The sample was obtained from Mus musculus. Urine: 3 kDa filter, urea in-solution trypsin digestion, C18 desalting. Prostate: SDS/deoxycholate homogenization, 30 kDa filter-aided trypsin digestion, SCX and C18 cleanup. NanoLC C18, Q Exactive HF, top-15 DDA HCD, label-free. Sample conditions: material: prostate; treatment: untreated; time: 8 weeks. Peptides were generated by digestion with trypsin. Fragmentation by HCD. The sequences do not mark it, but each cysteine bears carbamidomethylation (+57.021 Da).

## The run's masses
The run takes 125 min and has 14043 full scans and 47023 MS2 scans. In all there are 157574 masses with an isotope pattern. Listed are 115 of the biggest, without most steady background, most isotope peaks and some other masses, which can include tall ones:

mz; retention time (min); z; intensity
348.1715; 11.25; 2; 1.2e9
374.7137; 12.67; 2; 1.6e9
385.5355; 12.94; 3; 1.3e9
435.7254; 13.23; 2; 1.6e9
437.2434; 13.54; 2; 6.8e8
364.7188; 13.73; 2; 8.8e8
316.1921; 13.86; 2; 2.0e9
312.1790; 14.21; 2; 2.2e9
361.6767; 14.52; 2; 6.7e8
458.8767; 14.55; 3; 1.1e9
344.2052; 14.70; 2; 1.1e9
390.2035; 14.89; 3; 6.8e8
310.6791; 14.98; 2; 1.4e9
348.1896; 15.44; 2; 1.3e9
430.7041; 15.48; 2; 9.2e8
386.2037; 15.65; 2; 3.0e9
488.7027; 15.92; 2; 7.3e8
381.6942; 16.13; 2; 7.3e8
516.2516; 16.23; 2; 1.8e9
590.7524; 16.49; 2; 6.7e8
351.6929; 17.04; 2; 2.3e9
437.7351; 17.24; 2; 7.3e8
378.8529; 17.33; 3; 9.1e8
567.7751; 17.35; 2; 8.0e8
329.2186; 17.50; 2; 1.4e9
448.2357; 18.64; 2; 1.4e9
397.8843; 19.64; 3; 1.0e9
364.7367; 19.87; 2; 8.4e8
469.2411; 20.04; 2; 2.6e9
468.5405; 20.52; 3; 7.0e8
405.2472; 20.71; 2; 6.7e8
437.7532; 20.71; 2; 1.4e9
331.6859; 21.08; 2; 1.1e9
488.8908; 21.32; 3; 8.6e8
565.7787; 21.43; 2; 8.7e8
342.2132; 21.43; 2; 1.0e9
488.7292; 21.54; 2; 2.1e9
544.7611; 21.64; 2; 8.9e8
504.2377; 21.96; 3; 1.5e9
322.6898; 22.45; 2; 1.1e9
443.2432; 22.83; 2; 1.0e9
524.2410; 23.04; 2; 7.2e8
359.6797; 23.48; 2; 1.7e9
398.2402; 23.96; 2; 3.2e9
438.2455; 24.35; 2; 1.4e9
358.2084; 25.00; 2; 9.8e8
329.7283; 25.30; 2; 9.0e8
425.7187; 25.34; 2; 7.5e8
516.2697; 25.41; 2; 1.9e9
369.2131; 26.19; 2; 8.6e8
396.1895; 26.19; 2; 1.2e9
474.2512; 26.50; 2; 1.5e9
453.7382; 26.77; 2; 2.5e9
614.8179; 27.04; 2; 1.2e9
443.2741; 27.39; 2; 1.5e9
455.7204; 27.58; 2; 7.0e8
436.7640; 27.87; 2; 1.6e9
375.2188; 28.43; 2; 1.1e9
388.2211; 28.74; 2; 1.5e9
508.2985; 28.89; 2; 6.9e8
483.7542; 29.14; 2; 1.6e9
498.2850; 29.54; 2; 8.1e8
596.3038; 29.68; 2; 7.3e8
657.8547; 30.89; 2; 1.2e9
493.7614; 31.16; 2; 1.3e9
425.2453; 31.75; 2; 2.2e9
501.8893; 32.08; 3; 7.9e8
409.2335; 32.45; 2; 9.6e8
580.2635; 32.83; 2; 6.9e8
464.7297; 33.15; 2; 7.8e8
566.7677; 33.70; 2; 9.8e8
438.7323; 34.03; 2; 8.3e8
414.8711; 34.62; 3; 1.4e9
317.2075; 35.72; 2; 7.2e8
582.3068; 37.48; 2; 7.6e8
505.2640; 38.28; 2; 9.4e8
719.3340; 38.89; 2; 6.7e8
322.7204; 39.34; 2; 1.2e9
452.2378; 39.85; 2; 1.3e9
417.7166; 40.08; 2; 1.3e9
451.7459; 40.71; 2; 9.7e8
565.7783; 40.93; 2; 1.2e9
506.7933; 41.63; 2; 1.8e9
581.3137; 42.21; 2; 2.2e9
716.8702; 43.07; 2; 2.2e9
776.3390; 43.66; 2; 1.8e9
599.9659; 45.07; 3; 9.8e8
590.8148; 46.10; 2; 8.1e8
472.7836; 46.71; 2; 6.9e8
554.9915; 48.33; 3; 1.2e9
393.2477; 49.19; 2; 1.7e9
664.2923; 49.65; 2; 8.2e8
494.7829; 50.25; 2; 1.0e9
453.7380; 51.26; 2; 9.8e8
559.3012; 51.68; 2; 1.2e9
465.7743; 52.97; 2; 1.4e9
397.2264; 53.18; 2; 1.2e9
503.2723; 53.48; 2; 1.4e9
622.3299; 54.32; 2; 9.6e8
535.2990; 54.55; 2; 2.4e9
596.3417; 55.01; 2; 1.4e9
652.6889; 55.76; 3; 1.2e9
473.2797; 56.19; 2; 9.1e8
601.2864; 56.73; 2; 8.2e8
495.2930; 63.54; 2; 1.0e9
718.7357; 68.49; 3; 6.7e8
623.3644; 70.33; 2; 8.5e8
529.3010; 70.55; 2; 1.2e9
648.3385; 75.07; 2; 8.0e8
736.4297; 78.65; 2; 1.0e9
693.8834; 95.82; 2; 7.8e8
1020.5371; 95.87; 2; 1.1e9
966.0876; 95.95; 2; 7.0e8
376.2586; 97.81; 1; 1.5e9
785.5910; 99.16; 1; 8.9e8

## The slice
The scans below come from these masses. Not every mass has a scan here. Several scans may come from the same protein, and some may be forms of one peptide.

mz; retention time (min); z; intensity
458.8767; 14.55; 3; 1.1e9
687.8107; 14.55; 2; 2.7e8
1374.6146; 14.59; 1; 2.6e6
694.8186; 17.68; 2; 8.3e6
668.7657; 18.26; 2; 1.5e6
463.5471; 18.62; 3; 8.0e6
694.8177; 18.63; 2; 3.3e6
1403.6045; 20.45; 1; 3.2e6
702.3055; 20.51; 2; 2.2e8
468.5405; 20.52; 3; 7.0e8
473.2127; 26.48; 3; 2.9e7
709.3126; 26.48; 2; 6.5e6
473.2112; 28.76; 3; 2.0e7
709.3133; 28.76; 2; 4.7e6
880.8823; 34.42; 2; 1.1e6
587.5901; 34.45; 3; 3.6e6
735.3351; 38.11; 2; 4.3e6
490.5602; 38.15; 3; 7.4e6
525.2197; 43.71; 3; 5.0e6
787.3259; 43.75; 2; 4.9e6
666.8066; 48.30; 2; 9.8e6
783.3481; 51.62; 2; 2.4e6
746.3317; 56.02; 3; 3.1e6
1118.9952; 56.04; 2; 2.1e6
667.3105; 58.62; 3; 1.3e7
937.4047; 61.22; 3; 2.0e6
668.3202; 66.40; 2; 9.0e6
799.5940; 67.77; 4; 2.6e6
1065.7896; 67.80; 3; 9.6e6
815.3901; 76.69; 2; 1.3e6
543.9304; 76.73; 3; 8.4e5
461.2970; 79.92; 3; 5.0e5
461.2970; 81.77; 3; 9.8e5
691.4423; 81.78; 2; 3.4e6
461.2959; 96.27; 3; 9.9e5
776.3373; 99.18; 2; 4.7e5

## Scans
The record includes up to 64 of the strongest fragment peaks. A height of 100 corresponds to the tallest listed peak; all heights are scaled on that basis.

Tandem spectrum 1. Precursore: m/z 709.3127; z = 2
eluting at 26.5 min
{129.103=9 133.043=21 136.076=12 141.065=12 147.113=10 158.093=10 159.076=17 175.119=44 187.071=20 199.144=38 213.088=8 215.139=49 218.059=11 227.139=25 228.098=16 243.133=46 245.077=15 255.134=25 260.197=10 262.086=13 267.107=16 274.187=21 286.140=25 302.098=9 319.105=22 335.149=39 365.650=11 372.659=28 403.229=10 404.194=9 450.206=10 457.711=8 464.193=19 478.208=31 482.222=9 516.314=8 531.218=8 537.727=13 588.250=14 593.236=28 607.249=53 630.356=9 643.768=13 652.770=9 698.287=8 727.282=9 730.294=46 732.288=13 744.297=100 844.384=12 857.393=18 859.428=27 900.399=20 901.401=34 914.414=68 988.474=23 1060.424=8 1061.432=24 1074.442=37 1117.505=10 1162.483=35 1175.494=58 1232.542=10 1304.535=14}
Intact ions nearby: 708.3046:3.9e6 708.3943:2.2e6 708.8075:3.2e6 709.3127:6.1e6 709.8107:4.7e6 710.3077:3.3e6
Peptide: IETCGIHEE(me)CR
Assignment confidence: 50%
Other contenders: IETCGIHE(me)ECR - 35%
Same sequence; the site is what is uncertain.
Fragment matches for the leading candidate:
133.04 immonium C(cam)
158.09 y1-NH3
175.12 y1
215.14 a2
218.06 internal-CG
243.13 b2
262.09 internal-TC
267.11 internal-HE
319.11 internal-TCG
335.15 y2
372.66 y5²⁺
457.71 y7²⁺
478.21 y3
537.73 y8²⁺
588.25 y9²⁺
607.25 y4
643.77 y10-H2O²⁺
652.77 y10²⁺
727.28 y5-NH3
857.39 y6
914.41 y7
1074.44 y8
1175.49 y9
1304.54 y10

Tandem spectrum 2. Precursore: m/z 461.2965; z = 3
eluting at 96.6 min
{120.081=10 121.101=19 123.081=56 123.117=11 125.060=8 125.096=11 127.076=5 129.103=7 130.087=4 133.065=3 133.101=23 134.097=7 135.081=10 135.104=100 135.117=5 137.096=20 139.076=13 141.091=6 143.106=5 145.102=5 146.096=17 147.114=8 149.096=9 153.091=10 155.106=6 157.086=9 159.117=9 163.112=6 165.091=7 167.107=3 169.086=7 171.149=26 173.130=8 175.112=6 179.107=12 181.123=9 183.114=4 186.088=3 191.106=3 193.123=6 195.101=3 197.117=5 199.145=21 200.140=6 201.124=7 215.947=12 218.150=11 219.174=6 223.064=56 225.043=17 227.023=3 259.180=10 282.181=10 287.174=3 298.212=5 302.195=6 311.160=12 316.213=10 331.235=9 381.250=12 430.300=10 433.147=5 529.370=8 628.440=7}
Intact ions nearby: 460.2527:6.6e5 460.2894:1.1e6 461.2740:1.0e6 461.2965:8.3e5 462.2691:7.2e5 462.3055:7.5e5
Peptide: VVVTVAGQVVVLAK
Assignment confidence: 99%
Fragment matches:
129.10 y1-H2O
130.09 y1-NH3
147.11 y1
171.15 a2
199.15 b2
200.14 y2-H2O
201.12 y2-NH3
218.15 y2
298.21 b3
331.24 y3
381.25 b4-H2O
430.30 y4
529.37 y5
628.44 y6

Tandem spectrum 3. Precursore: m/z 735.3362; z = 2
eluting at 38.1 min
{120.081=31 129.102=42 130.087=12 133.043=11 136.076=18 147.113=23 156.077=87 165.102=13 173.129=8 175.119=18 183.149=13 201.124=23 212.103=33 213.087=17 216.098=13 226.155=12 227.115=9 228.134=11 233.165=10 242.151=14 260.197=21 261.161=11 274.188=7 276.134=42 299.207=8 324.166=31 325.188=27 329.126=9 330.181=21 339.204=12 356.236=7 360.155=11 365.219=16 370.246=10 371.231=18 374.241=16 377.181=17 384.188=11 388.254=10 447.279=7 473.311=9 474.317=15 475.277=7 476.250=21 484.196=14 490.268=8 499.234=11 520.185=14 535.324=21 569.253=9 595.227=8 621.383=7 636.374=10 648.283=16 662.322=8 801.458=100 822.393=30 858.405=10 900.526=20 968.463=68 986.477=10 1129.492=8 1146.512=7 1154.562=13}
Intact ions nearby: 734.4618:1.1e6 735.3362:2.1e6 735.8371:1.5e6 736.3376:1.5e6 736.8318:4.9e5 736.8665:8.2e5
Peptide: KPDFCPLQCPAH
Assignment confidence: 99%
Fragment matches:
120.08 immonium F
133.04 immonium C(cam)
156.08 y1
226.16 b2
227.12 y2
324.17 y3
329.13 internal-CPA
339.20 internal-PLQ
360.16 internal-PDF
484.20 y4
499.23 internal-CPLQ
520.19 internal-PDFC
595.23 y5-NH3
648.28 b5
822.39 y7
968.46 b8-H2O
986.48 b8
1129.49 y9
1146.51 b9

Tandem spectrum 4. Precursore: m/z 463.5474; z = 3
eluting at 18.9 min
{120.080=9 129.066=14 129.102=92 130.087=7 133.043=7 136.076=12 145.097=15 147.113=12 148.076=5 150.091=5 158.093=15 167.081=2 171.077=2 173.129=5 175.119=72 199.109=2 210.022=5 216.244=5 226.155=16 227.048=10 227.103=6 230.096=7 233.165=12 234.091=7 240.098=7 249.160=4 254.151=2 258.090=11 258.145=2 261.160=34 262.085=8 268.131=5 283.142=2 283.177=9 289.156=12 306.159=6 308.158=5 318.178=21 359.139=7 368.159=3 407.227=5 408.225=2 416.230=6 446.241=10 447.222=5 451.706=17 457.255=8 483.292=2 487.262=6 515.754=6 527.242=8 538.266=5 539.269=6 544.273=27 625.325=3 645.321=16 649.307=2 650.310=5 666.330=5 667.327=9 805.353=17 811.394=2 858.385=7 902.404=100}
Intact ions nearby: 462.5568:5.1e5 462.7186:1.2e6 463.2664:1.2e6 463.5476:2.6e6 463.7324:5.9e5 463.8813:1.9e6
Peptide: TCPKPCTPEE(me)R
Assignment confidence: 85%
Other contenders: none of these - 15%
Fragment matches:
133.04 immonium C(cam)
158.09 y1-NH3
175.12 y1
199.11 internal-TP
226.16 internal-PK
227.10 internal-PE
230.10 internal-CP-CO
234.09 a2
258.09 internal-CP
262.09 b2
318.18 y2
359.14 b3
447.22 y3
451.71 y7²⁺
515.75 y8²⁺
527.24 y4-NH3
544.27 y4
645.32 y5
805.35 y6
902.40 y7

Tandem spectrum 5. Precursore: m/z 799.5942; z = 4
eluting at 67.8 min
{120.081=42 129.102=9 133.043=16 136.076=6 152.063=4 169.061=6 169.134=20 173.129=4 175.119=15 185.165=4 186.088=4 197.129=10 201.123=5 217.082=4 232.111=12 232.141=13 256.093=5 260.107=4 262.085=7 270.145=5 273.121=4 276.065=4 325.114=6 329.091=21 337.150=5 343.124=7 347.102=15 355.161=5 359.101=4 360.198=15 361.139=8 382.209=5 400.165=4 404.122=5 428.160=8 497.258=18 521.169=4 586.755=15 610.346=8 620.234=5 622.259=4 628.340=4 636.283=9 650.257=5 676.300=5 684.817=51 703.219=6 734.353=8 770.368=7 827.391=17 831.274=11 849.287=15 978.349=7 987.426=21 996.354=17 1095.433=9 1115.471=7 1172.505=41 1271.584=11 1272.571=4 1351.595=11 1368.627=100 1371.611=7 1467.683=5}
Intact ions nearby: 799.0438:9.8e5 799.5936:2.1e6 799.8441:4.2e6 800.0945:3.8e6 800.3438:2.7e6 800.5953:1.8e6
Peptide: EGCVCDAGFVLSGDTCVPVGQCGCLHQGR
Assignment confidence: 99%
Fragment matches:
120.08 immonium F
133.04 immonium C(cam)
169.06 b2-H2O
169.13 internal-VP-CO
173.13 internal-LS-CO
175.12 y1
186.09 internal-GQ
197.13 internal-VP
201.12 internal-LS
217.08 internal-DT
232.11 internal-CV-CO
232.14 y2
260.11 internal-CV
262.09 internal-TC
276.07 internal-CD
329.09 b3-H2O
347.10 b3
360.20 y3
382.21 internal-PVGQ
404.12 internal-CDAG
428.16 b4-H2O
497.26 y4
586.76 y10²⁺
610.35 y5
676.30 y12-NH3²⁺
684.82 y12²⁺
703.22 b6-H2O
734.35 y13²⁺
770.37 y6
827.39 y7
831.27 b8-H2O
849.29 b8
978.35 b9-H2O
987.43 y8
996.35 b9
1095.43 b10
1172.51 y10
1271.58 y11
1351.60 y12-NH3
1368.63 y12
1467.68 y13

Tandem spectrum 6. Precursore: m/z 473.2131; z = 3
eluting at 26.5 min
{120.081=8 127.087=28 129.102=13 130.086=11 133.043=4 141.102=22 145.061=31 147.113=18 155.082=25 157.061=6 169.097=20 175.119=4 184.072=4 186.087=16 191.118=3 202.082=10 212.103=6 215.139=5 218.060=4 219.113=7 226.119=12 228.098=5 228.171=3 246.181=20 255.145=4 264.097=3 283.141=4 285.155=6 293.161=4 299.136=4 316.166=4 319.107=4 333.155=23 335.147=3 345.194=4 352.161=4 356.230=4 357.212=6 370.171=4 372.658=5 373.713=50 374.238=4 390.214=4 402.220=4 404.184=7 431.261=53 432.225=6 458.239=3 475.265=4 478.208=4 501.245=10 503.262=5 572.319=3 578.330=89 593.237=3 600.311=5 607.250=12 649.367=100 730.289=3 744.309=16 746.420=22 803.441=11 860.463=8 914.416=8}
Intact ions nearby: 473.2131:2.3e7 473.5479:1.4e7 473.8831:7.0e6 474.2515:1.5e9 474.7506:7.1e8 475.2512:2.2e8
Peptide: IETCGIHEE(me)CR
Assignment confidence: 40%
Other contenders: none of these - 60%
Fragment matches:
133.04 immonium C(cam)
175.12 y1
215.14 a2
335.15 y2
372.66 y5²⁺
478.21 y3
607.25 y4
744.31 y5
914.42 y7

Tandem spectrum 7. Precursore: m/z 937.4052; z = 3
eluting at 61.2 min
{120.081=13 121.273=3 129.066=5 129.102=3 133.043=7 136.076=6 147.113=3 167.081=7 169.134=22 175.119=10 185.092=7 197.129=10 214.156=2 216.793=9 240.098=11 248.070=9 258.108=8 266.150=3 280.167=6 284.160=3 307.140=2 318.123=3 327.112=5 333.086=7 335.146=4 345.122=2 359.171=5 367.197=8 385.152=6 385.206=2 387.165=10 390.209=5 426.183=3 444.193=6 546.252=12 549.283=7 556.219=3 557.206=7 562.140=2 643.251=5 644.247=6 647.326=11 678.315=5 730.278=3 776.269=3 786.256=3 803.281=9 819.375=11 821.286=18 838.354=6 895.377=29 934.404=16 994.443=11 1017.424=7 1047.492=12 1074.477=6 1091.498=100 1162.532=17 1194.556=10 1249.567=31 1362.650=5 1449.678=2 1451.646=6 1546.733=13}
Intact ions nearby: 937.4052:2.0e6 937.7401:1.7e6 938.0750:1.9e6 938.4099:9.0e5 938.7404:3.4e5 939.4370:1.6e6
Peptide: QLCGDSCPVSCPSLSAPVGCETICR
Assignment confidence: 99%
Fragment matches:
133.04 immonium C(cam)
167.08 internal-PS-H2O
169.13 internal-PV-CO
175.12 y1
185.09 internal-PS
197.13 internal-PV
214.16 a2
248.07 internal-SC
266.15 internal-PVS-H2O
284.16 internal-PVS
318.12 y2-NH3
327.11 internal-SCP-H2O
333.09 internal-CGD
335.15 y2
345.12 internal-SCP
385.15 b3-NH3
385.21 internal-PSLS
444.19 internal-SCPV
546.25 y9²⁺
549.28 y4
556.22 b5-H2O
557.21 b5-NH3
643.25 b6-H2O
803.28 b7-H2O
821.29 b7
838.35 y6
895.38 y7
994.44 y8
1074.48 y9-NH3
1091.50 y9
1162.53 y10
1249.57 y11
1362.65 y12
1449.68 y13
1546.73 y14

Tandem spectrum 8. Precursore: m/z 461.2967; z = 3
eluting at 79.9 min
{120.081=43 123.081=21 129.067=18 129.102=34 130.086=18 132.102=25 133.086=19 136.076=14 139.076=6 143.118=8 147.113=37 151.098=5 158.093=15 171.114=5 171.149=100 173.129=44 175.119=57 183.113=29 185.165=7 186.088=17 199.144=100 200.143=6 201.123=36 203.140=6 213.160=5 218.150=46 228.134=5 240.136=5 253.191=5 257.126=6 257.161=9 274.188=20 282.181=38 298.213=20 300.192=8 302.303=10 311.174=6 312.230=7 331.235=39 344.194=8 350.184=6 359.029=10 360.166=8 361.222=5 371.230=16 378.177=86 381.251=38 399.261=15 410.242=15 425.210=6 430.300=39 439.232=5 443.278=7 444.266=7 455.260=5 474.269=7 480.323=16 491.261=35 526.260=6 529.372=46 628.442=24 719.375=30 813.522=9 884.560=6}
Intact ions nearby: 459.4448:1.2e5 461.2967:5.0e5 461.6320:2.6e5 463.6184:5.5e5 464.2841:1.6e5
The same precursor as scan 2, but 17 min earlier. Shared peaks include that scan's b2, b3, y1, y2, y3, y4, y5 and y6.
Peptide: VVVTVAGQVVVLAK
Assignment confidence: 99%
Fragment matches:
129.07 internal-AG
129.10 y1-H2O
130.09 y1-NH3
143.12 internal-VA-CO
147.11 y1
158.09 internal-GQ-CO
171.11 internal-VA
171.15 a2
185.17 internal-VL-CO
186.09 internal-GQ
199.14 b2
201.12 y2-NH3
213.16 internal-VL
218.15 y2
228.13 internal-QV
257.13 internal-AGQ
282.18 internal-VVT-H2O
298.21 b3
300.19 internal-VVT
312.23 internal-VVL
331.24 y3
371.23 internal-VTVA
381.25 b4-H2O
399.26 b4
430.30 y4
480.32 b5-H2O
529.37 y5
628.44 y6
813.52 y8
884.56 y9

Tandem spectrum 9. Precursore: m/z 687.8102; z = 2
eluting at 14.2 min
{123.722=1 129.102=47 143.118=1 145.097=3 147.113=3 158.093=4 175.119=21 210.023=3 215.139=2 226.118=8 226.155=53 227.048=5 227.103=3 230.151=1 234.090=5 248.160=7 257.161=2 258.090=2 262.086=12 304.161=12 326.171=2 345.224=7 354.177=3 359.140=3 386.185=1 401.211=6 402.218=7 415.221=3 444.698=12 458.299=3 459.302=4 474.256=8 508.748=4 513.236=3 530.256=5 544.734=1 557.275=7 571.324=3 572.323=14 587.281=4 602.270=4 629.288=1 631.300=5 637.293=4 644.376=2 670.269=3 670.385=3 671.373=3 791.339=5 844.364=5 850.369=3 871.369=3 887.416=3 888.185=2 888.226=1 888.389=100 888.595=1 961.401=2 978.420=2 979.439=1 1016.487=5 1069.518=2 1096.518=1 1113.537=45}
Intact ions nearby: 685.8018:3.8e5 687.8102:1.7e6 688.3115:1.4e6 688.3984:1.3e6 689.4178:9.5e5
Against scan 4, the neutral mass is about 14.01 Da lighter. Recurring here: that scan's b2, b3 and y1. Moved by the same mass: scan 4's y2 to 304.16, y4 to 530.26, y5 to 631.30, y6 to 791.34, y7 to 888.39.
Peptide: TCPKPCTPEER
Assignment confidence: 99%
Fragment matches:
158.09 y1-NH3
175.12 y1
226.16 internal-PK
227.10 internal-PE
234.09 a2
258.09 internal-CP
262.09 b2
304.16 y2
359.14 b3
386.19 internal-CPK
444.70 y7²⁺
508.75 y8²⁺
513.24 y4-NH3
530.26 y4
557.28 y9²⁺
631.30 y5
637.29 y10²⁺
791.34 y6
871.37 y7-NH3
888.39 y7
1016.49 y8
1096.52 y9-NH3
1113.54 y9

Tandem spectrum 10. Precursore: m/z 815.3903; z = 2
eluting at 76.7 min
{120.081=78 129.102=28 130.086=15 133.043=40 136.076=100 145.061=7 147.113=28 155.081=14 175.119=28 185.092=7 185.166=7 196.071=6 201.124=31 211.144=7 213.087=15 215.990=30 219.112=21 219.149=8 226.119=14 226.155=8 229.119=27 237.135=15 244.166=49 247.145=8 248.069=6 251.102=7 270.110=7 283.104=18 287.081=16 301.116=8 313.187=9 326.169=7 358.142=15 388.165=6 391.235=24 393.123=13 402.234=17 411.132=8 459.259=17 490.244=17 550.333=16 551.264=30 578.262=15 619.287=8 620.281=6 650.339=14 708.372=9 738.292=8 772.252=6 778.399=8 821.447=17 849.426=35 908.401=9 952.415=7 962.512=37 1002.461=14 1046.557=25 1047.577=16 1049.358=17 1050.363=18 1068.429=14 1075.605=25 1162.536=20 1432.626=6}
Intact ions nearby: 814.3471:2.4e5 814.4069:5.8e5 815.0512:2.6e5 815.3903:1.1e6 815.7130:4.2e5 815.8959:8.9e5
Peptide: GSCSYILAQVCFPK
Assignment confidence: 99%
Fragment matches:
120.08 immonium F
129.10 y1-H2O
130.09 y1-NH3
133.04 immonium C(cam)
136.08 immonium Y
145.06 b2
147.11 y1
226.16 y2-H2O
244.17 y2
287.08 b3-H2O
313.19 internal-LAQ
388.17 internal-QVC
391.24 y3
393.12 internal-CSY-H2O
411.13 internal-CSY
551.26 y4
650.34 y5
778.40 y6
849.43 y7
962.51 y8
1075.61 y9

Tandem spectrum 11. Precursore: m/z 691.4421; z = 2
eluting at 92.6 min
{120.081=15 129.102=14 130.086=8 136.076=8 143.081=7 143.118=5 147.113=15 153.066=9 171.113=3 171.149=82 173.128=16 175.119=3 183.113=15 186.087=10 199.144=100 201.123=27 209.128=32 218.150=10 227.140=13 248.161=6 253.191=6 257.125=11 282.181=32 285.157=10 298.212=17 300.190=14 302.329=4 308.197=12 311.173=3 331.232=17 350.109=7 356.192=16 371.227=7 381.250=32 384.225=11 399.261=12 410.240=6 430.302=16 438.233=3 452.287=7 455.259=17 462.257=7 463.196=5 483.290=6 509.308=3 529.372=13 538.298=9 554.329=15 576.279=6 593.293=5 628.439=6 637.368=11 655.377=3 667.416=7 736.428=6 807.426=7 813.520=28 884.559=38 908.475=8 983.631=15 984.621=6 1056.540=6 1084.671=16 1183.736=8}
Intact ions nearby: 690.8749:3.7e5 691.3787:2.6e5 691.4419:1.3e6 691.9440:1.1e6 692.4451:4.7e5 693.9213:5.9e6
The same neutral mass as scan 8, in a different charge state, but 13 min later. Recurring here: that scan's y1, y2, y3, y4, y5, y6, y8 and y9.
Peptide: VVVTVAGQVVVLAK
Assignment confidence: 99%
Fragment matches:
129.10 y1-H2O
130.09 y1-NH3
143.12 internal-VA-CO
147.11 y1
171.11 internal-VA
171.15 a2
186.09 internal-GQ
199.14 b2
201.12 y2-NH3
218.15 y2
257.13 internal-AGQ
282.18 internal-VVT-H2O
285.16 internal-GQV
298.21 b3
300.19 internal-VVT
331.23 y3
356.19 internal-VAGQ
371.23 internal-VTVA
381.25 b4-H2O
384.23 internal-GQVV
399.26 b4
430.30 y4
529.37 y5
628.44 y6
736.43 b8-H2O
813.52 y8
884.56 y9
983.63 y10
1084.67 y11
1183.74 y12

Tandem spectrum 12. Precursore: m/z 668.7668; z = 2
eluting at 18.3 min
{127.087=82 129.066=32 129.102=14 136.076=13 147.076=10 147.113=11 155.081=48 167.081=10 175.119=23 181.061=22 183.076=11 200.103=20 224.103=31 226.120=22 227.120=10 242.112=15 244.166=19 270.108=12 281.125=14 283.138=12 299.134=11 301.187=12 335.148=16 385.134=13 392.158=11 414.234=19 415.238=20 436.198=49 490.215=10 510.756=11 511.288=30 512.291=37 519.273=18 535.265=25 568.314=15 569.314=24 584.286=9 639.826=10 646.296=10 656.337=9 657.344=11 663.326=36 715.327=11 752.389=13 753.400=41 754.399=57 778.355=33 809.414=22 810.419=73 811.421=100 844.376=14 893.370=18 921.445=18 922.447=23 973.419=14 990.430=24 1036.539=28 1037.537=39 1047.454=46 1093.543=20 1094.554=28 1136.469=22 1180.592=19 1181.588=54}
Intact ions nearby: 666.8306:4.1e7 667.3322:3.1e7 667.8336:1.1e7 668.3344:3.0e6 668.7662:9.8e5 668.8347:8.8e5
Peptide: ECGPDDQVTCR
Assignment confidence: 99%
Fragment matches:
175.12 y1
335.15 y2
436.20 y3
535.27 y4
646.30 y5-NH3
663.33 y5
778.36 y6
893.37 y7
990.43 y8
1047.45 y9

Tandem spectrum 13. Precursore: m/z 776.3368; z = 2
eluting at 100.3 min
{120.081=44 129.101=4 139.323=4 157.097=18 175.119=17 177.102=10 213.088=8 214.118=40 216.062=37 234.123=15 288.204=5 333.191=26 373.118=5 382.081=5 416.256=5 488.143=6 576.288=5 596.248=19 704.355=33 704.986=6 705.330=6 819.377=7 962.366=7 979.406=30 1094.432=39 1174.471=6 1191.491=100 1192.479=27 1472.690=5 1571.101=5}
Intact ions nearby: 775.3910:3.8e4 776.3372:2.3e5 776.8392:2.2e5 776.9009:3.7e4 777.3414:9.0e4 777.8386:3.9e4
Peptide: VGGFPDCDQCQLR
Assignment confidence: 99%
Fragment matches:
120.08 immonium F
129.10 a2
157.10 b2
175.12 y1
213.09 internal-PD
214.12 b3
288.20 y2
373.12 internal-PDC
416.26 y3
488.14 internal-PDCD
576.29 y4
596.25 y9²⁺
704.36 y5
819.38 y6
979.41 y7
1094.43 y8
1174.47 y9-NH3
1191.49 y9

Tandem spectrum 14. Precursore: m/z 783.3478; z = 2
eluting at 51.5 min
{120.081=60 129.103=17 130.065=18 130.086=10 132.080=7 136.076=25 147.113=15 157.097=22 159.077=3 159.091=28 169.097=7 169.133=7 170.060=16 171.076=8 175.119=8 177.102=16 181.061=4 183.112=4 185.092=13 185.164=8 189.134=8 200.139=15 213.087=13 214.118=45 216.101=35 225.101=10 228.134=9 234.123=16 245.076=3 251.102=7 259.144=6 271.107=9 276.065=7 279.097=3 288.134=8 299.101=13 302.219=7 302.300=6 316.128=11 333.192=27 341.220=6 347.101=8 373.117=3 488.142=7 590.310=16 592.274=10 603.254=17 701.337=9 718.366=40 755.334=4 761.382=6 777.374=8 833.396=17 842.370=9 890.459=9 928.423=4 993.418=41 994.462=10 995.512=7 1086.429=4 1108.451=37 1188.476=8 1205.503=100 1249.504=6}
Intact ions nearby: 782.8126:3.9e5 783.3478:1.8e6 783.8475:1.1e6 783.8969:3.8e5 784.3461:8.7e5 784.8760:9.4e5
Relative to scan 13, this peptide measures about 14.02 Da heavier. Shared peaks include that scan's b2 and b3. Moved by the same mass: scan 13's y1 to 189.13, y2 to 302.22, y4 to 590.31, y5 to 718.37, y6 to 833.40.
Peptide: VGGFPDCDQCQLR(me)
Assignment confidence: 90%
Fragment matches:
120.08 immonium F
129.10 a2
157.10 b2
185.09 internal-PD-CO
189.13 y1
213.09 internal-PD
214.12 b3
276.07 internal-DC
302.22 y2
373.12 internal-PDC
488.14 internal-PDCD
590.31 y4
603.25 y9²⁺
701.34 y5-NH3
718.37 y5
833.40 y6
993.42 y7
1108.45 y8
1188.48 y9-NH3
1205.50 y9

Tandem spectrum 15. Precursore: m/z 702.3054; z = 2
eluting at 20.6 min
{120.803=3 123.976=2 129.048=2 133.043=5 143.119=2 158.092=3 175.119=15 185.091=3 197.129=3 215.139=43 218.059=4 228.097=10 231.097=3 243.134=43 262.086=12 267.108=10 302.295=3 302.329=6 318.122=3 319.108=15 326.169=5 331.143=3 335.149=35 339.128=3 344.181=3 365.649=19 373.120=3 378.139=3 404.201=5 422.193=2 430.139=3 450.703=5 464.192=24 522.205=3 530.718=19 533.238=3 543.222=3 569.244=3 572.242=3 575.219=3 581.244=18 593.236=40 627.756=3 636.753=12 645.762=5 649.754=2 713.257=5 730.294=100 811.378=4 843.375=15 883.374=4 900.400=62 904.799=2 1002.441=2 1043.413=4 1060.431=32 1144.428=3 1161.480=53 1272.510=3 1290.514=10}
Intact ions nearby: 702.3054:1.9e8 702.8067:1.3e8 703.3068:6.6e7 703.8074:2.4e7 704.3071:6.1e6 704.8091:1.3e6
Peptide: IETCGIHEECR
Assignment confidence: 99%
Fragment matches:
133.04 immonium C(cam)
158.09 y1-NH3
175.12 y1
215.14 a2
218.06 internal-CG
231.10 internal-ET
243.13 b2
262.09 internal-TC
267.11 internal-HE
318.12 y2-NH3
319.11 internal-TCG
326.17 b3-H2O
331.14 internal-CGI
335.15 y2
344.18 b3
365.65 y5²⁺
422.19 y6²⁺
450.70 y7²⁺
464.19 y3
522.21 y8-NH3²⁺
530.72 y8²⁺
543.22 b5-H2O
572.24 y9-H2O²⁺
575.22 y4-H2O
581.24 y9²⁺
593.24 y4
636.75 y10-H2O²⁺
645.76 y10²⁺
730.29 y5
811.38 b7
843.38 y6
883.37 y7-NH3
900.40 y7
1043.41 y8-NH3
1060.43 y8
1161.48 y9
1272.51 y10-H2O
1290.51 y10

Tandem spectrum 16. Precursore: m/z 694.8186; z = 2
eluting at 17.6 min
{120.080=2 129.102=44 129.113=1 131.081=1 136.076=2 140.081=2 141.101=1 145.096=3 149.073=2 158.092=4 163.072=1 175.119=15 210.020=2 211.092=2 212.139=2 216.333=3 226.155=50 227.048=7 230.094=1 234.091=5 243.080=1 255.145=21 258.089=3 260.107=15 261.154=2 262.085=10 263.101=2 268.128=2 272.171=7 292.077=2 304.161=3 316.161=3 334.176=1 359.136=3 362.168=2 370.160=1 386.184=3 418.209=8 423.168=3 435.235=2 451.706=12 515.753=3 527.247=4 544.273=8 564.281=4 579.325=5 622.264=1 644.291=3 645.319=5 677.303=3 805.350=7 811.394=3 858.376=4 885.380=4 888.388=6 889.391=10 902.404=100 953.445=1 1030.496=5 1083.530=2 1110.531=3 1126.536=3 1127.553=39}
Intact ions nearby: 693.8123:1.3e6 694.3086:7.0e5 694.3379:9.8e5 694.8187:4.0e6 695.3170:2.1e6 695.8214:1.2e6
Same neutral mass as scan 4, at another charge. A modification may sit on another residue here, which would move the fragments between the two sites. The peaks in common include scan 4's b3, y1, y4, y5, y6, y7, y7²⁺ and y8²⁺.
Peptide: TCPKPCTPE(me)ER
Assignment confidence: 80%
Other contenders: TCPKPCTPEE(me)R - 5%
Same sequence; the site is what is uncertain.
Fragment matches for the leading candidate:
129.11 immonium R
158.09 y1-NH3
175.12 y1
226.16 internal-PK
230.09 internal-CP-CO
234.09 a2
258.09 internal-CP
262.09 b2
304.16 y2
359.14 b3
370.16 internal-PE(me)E
386.18 internal-CPK
451.71 y7²⁺
515.75 y8²⁺
527.25 y4-NH3
544.27 y4
564.28 y9²⁺
644.29 y10²⁺
645.32 y5
805.35 y6
885.38 y7-NH3
902.40 y7
1030.50 y8
1110.53 y9-NH3
1127.55 y9

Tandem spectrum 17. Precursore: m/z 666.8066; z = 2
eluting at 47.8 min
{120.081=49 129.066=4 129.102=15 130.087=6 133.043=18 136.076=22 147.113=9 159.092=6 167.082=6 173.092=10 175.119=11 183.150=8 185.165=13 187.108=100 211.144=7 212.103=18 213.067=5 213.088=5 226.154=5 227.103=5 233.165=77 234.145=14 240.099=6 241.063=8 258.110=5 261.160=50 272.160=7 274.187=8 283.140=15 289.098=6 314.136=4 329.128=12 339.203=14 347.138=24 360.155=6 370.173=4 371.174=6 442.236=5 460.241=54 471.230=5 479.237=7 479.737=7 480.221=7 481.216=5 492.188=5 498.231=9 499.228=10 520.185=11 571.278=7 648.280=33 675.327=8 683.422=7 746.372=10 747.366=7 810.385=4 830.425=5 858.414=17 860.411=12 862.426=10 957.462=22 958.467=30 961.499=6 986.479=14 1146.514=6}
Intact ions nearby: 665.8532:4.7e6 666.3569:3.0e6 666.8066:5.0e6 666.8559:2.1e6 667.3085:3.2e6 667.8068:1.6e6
Relative to scan 3, the neutral mass is about 137.06 Da lighter. Shared peaks include that scan's b2, b5, b8 and b9. Shifted by that mass: that scan's y3 to 187.11 (y2 here), y4 to 347.14 (y3 here).
Peptide: KPDFCPLQCPA
Assignment confidence: 99%
Fragment matches:
120.08 immonium F
133.04 immonium C(cam)
187.11 y2
226.15 b2
329.13 y3-H2O
339.20 internal-PLQ
347.14 y3
360.16 internal-PDF
371.17 internal-CPL
471.23 b4-NH3
520.19 internal-PDFC
648.28 b5
830.43 a7
858.41 b7
986.48 b8
1146.51 b9

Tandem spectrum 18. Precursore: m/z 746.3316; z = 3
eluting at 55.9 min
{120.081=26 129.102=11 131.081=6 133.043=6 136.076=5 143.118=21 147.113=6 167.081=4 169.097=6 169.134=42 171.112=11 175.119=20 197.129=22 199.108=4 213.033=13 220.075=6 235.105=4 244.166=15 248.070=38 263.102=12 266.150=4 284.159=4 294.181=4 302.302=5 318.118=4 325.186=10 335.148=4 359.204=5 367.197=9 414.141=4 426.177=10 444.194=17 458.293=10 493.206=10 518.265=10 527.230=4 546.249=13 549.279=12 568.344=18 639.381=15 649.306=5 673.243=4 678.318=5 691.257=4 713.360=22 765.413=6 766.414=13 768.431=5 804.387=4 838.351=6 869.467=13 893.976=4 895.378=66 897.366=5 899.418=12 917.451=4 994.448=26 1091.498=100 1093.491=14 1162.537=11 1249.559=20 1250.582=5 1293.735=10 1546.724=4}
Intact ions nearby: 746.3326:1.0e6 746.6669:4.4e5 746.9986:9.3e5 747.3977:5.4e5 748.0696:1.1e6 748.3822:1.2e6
Relative to scan 7, the neutral mass is about 573.22 Da lighter. Recurring here: scan 7's y6, y7, y8, y9, y9²⁺, y10, y11 and y14. Moved by the same mass: scan 7's b7 to 248.07 (b2 here).
Peptide: SCPVSCPSLSAPVGCETICR
Assignment confidence: 99%
Fragment matches:
133.04 immonium C(cam)
169.10 internal-AP
169.13 internal-PV-CO
175.12 y1
197.13 internal-PV
220.08 a2
248.07 b2
266.15 internal-PVS-H2O
284.16 internal-PVS
318.12 y2-NH3
325.19 internal-APVG
335.15 y2
426.18 b4-H2O
444.19 b4
546.25 y9²⁺
549.28 y4
673.24 b6-H2O
678.32 y5
691.26 b6
838.35 y6
895.38 y7
994.45 y8
1091.50 y9
1162.54 y10
1249.56 y11
1546.72 y14

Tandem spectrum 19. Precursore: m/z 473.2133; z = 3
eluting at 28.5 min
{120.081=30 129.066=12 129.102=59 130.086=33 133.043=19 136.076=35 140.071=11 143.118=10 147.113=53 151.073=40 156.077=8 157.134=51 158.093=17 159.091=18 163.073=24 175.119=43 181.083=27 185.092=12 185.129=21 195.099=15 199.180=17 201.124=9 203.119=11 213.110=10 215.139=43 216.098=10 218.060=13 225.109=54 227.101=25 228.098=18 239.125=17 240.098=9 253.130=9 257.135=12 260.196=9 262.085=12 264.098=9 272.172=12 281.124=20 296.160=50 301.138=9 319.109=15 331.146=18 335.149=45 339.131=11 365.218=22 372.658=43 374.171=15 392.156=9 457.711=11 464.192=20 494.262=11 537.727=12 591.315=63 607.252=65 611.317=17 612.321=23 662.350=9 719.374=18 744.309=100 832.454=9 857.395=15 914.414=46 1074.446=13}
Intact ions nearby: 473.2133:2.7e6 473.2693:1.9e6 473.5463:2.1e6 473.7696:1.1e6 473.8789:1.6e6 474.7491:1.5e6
Compared with scan 15, the neutral mass is about 14.02 Da heavier. Shared peaks include scan 15's y1, y2 and y3. Moved by the same mass, divided by the ion's charge: scan 15's y4 to 607.25, y5 to 744.31, y5²⁺ to 372.66, y6 to 857.40, y7 to 914.41.
Peptide: IETCGIHE(me)ECR
Assignment confidence: 85%
Other contenders: none of these - 15%
Fragment matches:
133.04 immonium C(cam)
158.09 y1-NH3
175.12 y1
215.14 a2
319.11 internal-TCG
331.15 internal-CGI
335.15 y2
372.66 y5²⁺
457.71 y7²⁺
464.19 y3
537.73 y8²⁺
607.25 y4
744.31 y5
857.40 y6
914.41 y7
1074.45 y8

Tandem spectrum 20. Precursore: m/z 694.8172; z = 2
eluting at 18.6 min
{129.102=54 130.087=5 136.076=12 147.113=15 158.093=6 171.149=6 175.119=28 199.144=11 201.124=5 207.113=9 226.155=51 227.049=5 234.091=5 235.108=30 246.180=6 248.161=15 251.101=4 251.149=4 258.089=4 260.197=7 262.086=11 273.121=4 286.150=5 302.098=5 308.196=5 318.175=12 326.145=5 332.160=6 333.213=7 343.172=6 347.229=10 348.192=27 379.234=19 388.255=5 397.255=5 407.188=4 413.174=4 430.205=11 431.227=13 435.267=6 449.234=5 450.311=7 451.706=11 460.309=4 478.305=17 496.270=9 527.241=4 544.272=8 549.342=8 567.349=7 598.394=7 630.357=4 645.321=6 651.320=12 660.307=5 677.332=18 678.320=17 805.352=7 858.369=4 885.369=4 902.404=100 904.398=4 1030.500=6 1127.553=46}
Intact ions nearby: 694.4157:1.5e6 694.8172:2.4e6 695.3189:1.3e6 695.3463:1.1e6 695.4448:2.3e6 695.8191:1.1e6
Same neutral mass as scan 4, in a different charge state and at about the same time. The peaks in common include that scan's b2, y1, y2, y4, y5, y6, y7 and y7²⁺.
Peptide: TCPKPCTPEE(me)R
Assignment confidence: 65%
Other contenders: TCPKPCTPE(me)ER - 20%
Same sequence; the site is what is uncertain.
Fragment matches for the leading candidate:
158.09 y1-NH3
175.12 y1
234.09 a2
262.09 b2
318.18 y2
451.71 y7²⁺
527.24 y4-NH3
544.27 y4
645.32 y5
805.35 y6
902.40 y7
1030.50 y8
1127.55 y9

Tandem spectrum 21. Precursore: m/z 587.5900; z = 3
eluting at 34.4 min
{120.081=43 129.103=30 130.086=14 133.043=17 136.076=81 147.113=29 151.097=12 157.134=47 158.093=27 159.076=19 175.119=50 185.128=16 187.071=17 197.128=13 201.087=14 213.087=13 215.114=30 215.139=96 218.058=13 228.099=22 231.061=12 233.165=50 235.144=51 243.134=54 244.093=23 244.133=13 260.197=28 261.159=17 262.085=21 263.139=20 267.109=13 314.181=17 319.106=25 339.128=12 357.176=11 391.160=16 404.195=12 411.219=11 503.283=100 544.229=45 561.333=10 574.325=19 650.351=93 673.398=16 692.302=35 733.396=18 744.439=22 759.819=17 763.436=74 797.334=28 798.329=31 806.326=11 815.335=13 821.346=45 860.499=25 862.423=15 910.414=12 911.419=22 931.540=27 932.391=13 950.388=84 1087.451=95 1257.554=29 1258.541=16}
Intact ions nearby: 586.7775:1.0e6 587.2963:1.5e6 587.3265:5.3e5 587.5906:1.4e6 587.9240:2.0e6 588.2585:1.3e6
Against scan 15, this peptide measures about 357.15 Da heavier. Recurring here: that scan's b2. Moved by the same mass, divided by the ion's charge: scan 15's y2 to 692.30 (y5 here), y3 to 821.35 (y6 here), y4 to 950.39 (y7 here), y5 to 1087.45 (y8 here), y5²⁺ to 544.23 (y8²⁺ here).
Peptide: IETCGIHEECRIED
Assignment confidence: 90%
Fragment matches:
133.04 immonium C(cam)
215.14 a2
243.13 b2
319.11 internal-TCG
544.23 y8²⁺
692.30 y5
759.82 y12²⁺
815.34 y13-H2O²⁺
821.35 y6
950.39 y7
1087.45 y8
1257.55 y10

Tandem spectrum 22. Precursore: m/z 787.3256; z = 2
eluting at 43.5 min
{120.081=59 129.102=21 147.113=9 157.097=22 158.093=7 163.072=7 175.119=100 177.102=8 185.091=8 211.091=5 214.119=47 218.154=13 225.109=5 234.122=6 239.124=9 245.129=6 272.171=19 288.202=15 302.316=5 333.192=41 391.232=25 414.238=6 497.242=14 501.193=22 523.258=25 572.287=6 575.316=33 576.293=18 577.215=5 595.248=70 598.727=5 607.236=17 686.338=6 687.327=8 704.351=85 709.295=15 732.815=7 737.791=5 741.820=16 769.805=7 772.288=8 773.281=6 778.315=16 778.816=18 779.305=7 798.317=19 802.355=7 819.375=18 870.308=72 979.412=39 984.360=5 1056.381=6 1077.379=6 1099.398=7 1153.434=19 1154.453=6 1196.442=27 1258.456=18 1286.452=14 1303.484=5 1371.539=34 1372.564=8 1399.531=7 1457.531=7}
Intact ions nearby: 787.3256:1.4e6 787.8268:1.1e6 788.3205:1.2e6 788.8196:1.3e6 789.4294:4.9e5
Compared with scan 13, this peptide measures about 21.98 Da heavier. The peaks in common include scan 13's b2, b3, y1, y2, y4, y5, y6 and y7. Moved by the same mass, divided by the ion's charge: that scan's y9²⁺ to 607.24.
Peptide: VGGFPDCDQCQLR plus a sodium ion in place of a proton (+21.982 Da), site not determined
Assignment confidence: 90%
Fragment matches:
120.08 immonium F
129.10 a2
157.10 b2
158.09 y1-NH3
175.12 y1
214.12 b3
245.13 internal-FP
288.20 y2
576.29 y4
595.25 b6
598.73 y9-NH3²⁺
607.24 y9²⁺
687.33 y5-NH3
704.35 y5
709.30 y11²⁺
737.79 y12²⁺
778.32 precursor-H2O²⁺
778.82 precursor-NH3²⁺
802.36 y6-NH3
819.38 y6
870.31 b8
979.41 y7
1099.40 y8-NH3
1196.44 y9-NH3
1258.46 a11
1286.45 b11
1371.54 a12
1399.53 b12
1457.53 y12-NH3

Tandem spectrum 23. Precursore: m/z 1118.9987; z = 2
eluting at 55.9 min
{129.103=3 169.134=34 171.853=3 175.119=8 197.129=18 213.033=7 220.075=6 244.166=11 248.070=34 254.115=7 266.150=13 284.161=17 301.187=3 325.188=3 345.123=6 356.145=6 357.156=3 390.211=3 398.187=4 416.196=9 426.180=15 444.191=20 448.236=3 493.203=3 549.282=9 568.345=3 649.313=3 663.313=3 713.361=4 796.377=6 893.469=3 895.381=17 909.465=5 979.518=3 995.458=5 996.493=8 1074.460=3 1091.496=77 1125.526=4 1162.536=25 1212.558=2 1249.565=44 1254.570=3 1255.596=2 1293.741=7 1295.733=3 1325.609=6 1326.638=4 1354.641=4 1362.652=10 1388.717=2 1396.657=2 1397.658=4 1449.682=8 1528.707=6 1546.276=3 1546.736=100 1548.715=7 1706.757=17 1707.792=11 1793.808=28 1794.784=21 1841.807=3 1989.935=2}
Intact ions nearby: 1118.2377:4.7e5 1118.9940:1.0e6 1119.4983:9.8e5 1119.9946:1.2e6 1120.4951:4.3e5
The same neutral mass as scan 18, at another charge and at about the same time. Shared peaks include that scan's b4, y1, y4, y7, y9, y10, y11 and y14.
Peptide: SCPVSCPSLSAPVGCETICR
Assignment confidence: 99%
Fragment matches:
169.13 internal-PV-CO
175.12 y1
197.13 internal-PV
220.08 a2
248.07 b2
266.15 internal-PVS-H2O
284.16 internal-PVS
325.19 internal-APVG
345.12 b3
416.20 a4
426.18 b4-H2O
444.19 b4
448.24 y3
549.28 y4
895.38 y7
995.46 y18²⁺
1074.46 y9-NH3
1091.50 y9
1162.54 y10
1249.57 y11
1362.65 y12
1449.68 y13
1528.71 y14-H2O
1546.74 y14
1706.76 y15
1793.81 y16
1989.94 y18

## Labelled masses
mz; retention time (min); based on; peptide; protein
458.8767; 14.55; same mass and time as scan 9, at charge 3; TCPKPCTPEER; Fcgbpl1
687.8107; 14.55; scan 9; TCPKPCTPEER; Fcgbpl1
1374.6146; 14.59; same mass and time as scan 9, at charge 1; TCPKPCTPEER; Fcgbpl1
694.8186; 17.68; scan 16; TCPKPCTPE(me)ER (site uncertain); Fcgbpl1
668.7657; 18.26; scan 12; ECGPDDQVTCR; Fcgbpl1
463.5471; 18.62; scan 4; TCPKPCTPEE(me)R; Fcgbpl1
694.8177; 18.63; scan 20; TCPKPCTPEE(me)R (site uncertain); Fcgbpl1
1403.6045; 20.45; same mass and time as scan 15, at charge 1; IETCGIHEECR; Fcgbpl1
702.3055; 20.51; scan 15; IETCGIHEECR; Fcgbpl1
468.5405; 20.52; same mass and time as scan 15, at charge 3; IETCGIHEECR; Fcgbpl1
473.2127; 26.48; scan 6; IETCGIHEE(me)CR (only a guess); Fcgbpl1, if the peptide is right
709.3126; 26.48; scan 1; IETCGIHEE(me)CR (site uncertain); Fcgbpl1
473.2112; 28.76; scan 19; IETCGIHE(me)ECR; Fcgbpl1
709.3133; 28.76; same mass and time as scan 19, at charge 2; IETCGIHE(me)ECR; Fcgbpl1
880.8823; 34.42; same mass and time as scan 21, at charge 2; IETCGIHEECRIED; Fcgbpl1
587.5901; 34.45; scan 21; IETCGIHEECRIED; Fcgbpl1
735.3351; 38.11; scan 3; KPDFCPLQCPAH; Fcgbpl1
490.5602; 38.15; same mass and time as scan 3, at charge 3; KPDFCPLQCPAH; Fcgbpl1
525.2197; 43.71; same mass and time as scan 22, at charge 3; VGGFPDCDQCQLR with a sodium ion in place of a proton (+21.982 Da); the site is not settled; Fcgbpl1
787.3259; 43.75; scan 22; VGGFPDCDQCQLR, carrying a sodium ion in place of a proton (+21.982 Da) at an undetermined site; Fcgbpl1
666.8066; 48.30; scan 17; KPDFCPLQCPA; Fcgbpl1
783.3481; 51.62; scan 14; VGGFPDCDQCQLR(me); Fcgbpl1
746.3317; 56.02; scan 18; SCPVSCPSLSAPVGCETICR; Fcgbpl1
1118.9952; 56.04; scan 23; SCPVSCPSLSAPVGCETICR; Fcgbpl1
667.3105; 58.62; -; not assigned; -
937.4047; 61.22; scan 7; QLCGDSCPVSCPSLSAPVGCETICR; Fcgbpl1
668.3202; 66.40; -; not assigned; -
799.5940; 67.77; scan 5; EGCVCDAGFVLSGDTCVPVGQCGCLHQGR; Fcgbpl1
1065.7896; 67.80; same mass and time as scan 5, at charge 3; EGCVCDAGFVLSGDTCVPVGQCGCLHQGR; Fcgbpl1
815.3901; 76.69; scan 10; GSCSYILAQVCFPK; Fcgbpl1
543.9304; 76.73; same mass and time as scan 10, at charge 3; GSCSYILAQVCFPK; Fcgbpl1
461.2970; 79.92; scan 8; VVVTVAGQVVVLAK; Fcgbpl1
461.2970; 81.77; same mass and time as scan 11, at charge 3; VVVTVAGQVVVLAK; Fcgbpl1
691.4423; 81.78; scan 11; VVVTVAGQVVVLAK; Fcgbpl1
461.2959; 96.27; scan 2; VVVTVAGQVVVLAK; Fcgbpl1
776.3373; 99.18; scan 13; VGGFPDCDQCQLR; Fcgbpl1

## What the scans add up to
- Scans 1, 2, 3, 4, 5, 7, 8, 9, 10, 11, 12, 13, 14, 15, 16, 17, 18, 19, 20, 21, 22 and 23: 12 peptides of Mucin-2 (Fcgbpl1, E9PVG8). These scans cover residues 1813-1836, 1908-1919, 1923-1976, 1995-2019, 2052-2065 and 2086-2099 of its 2581 residues. Scan 6 may belong here too.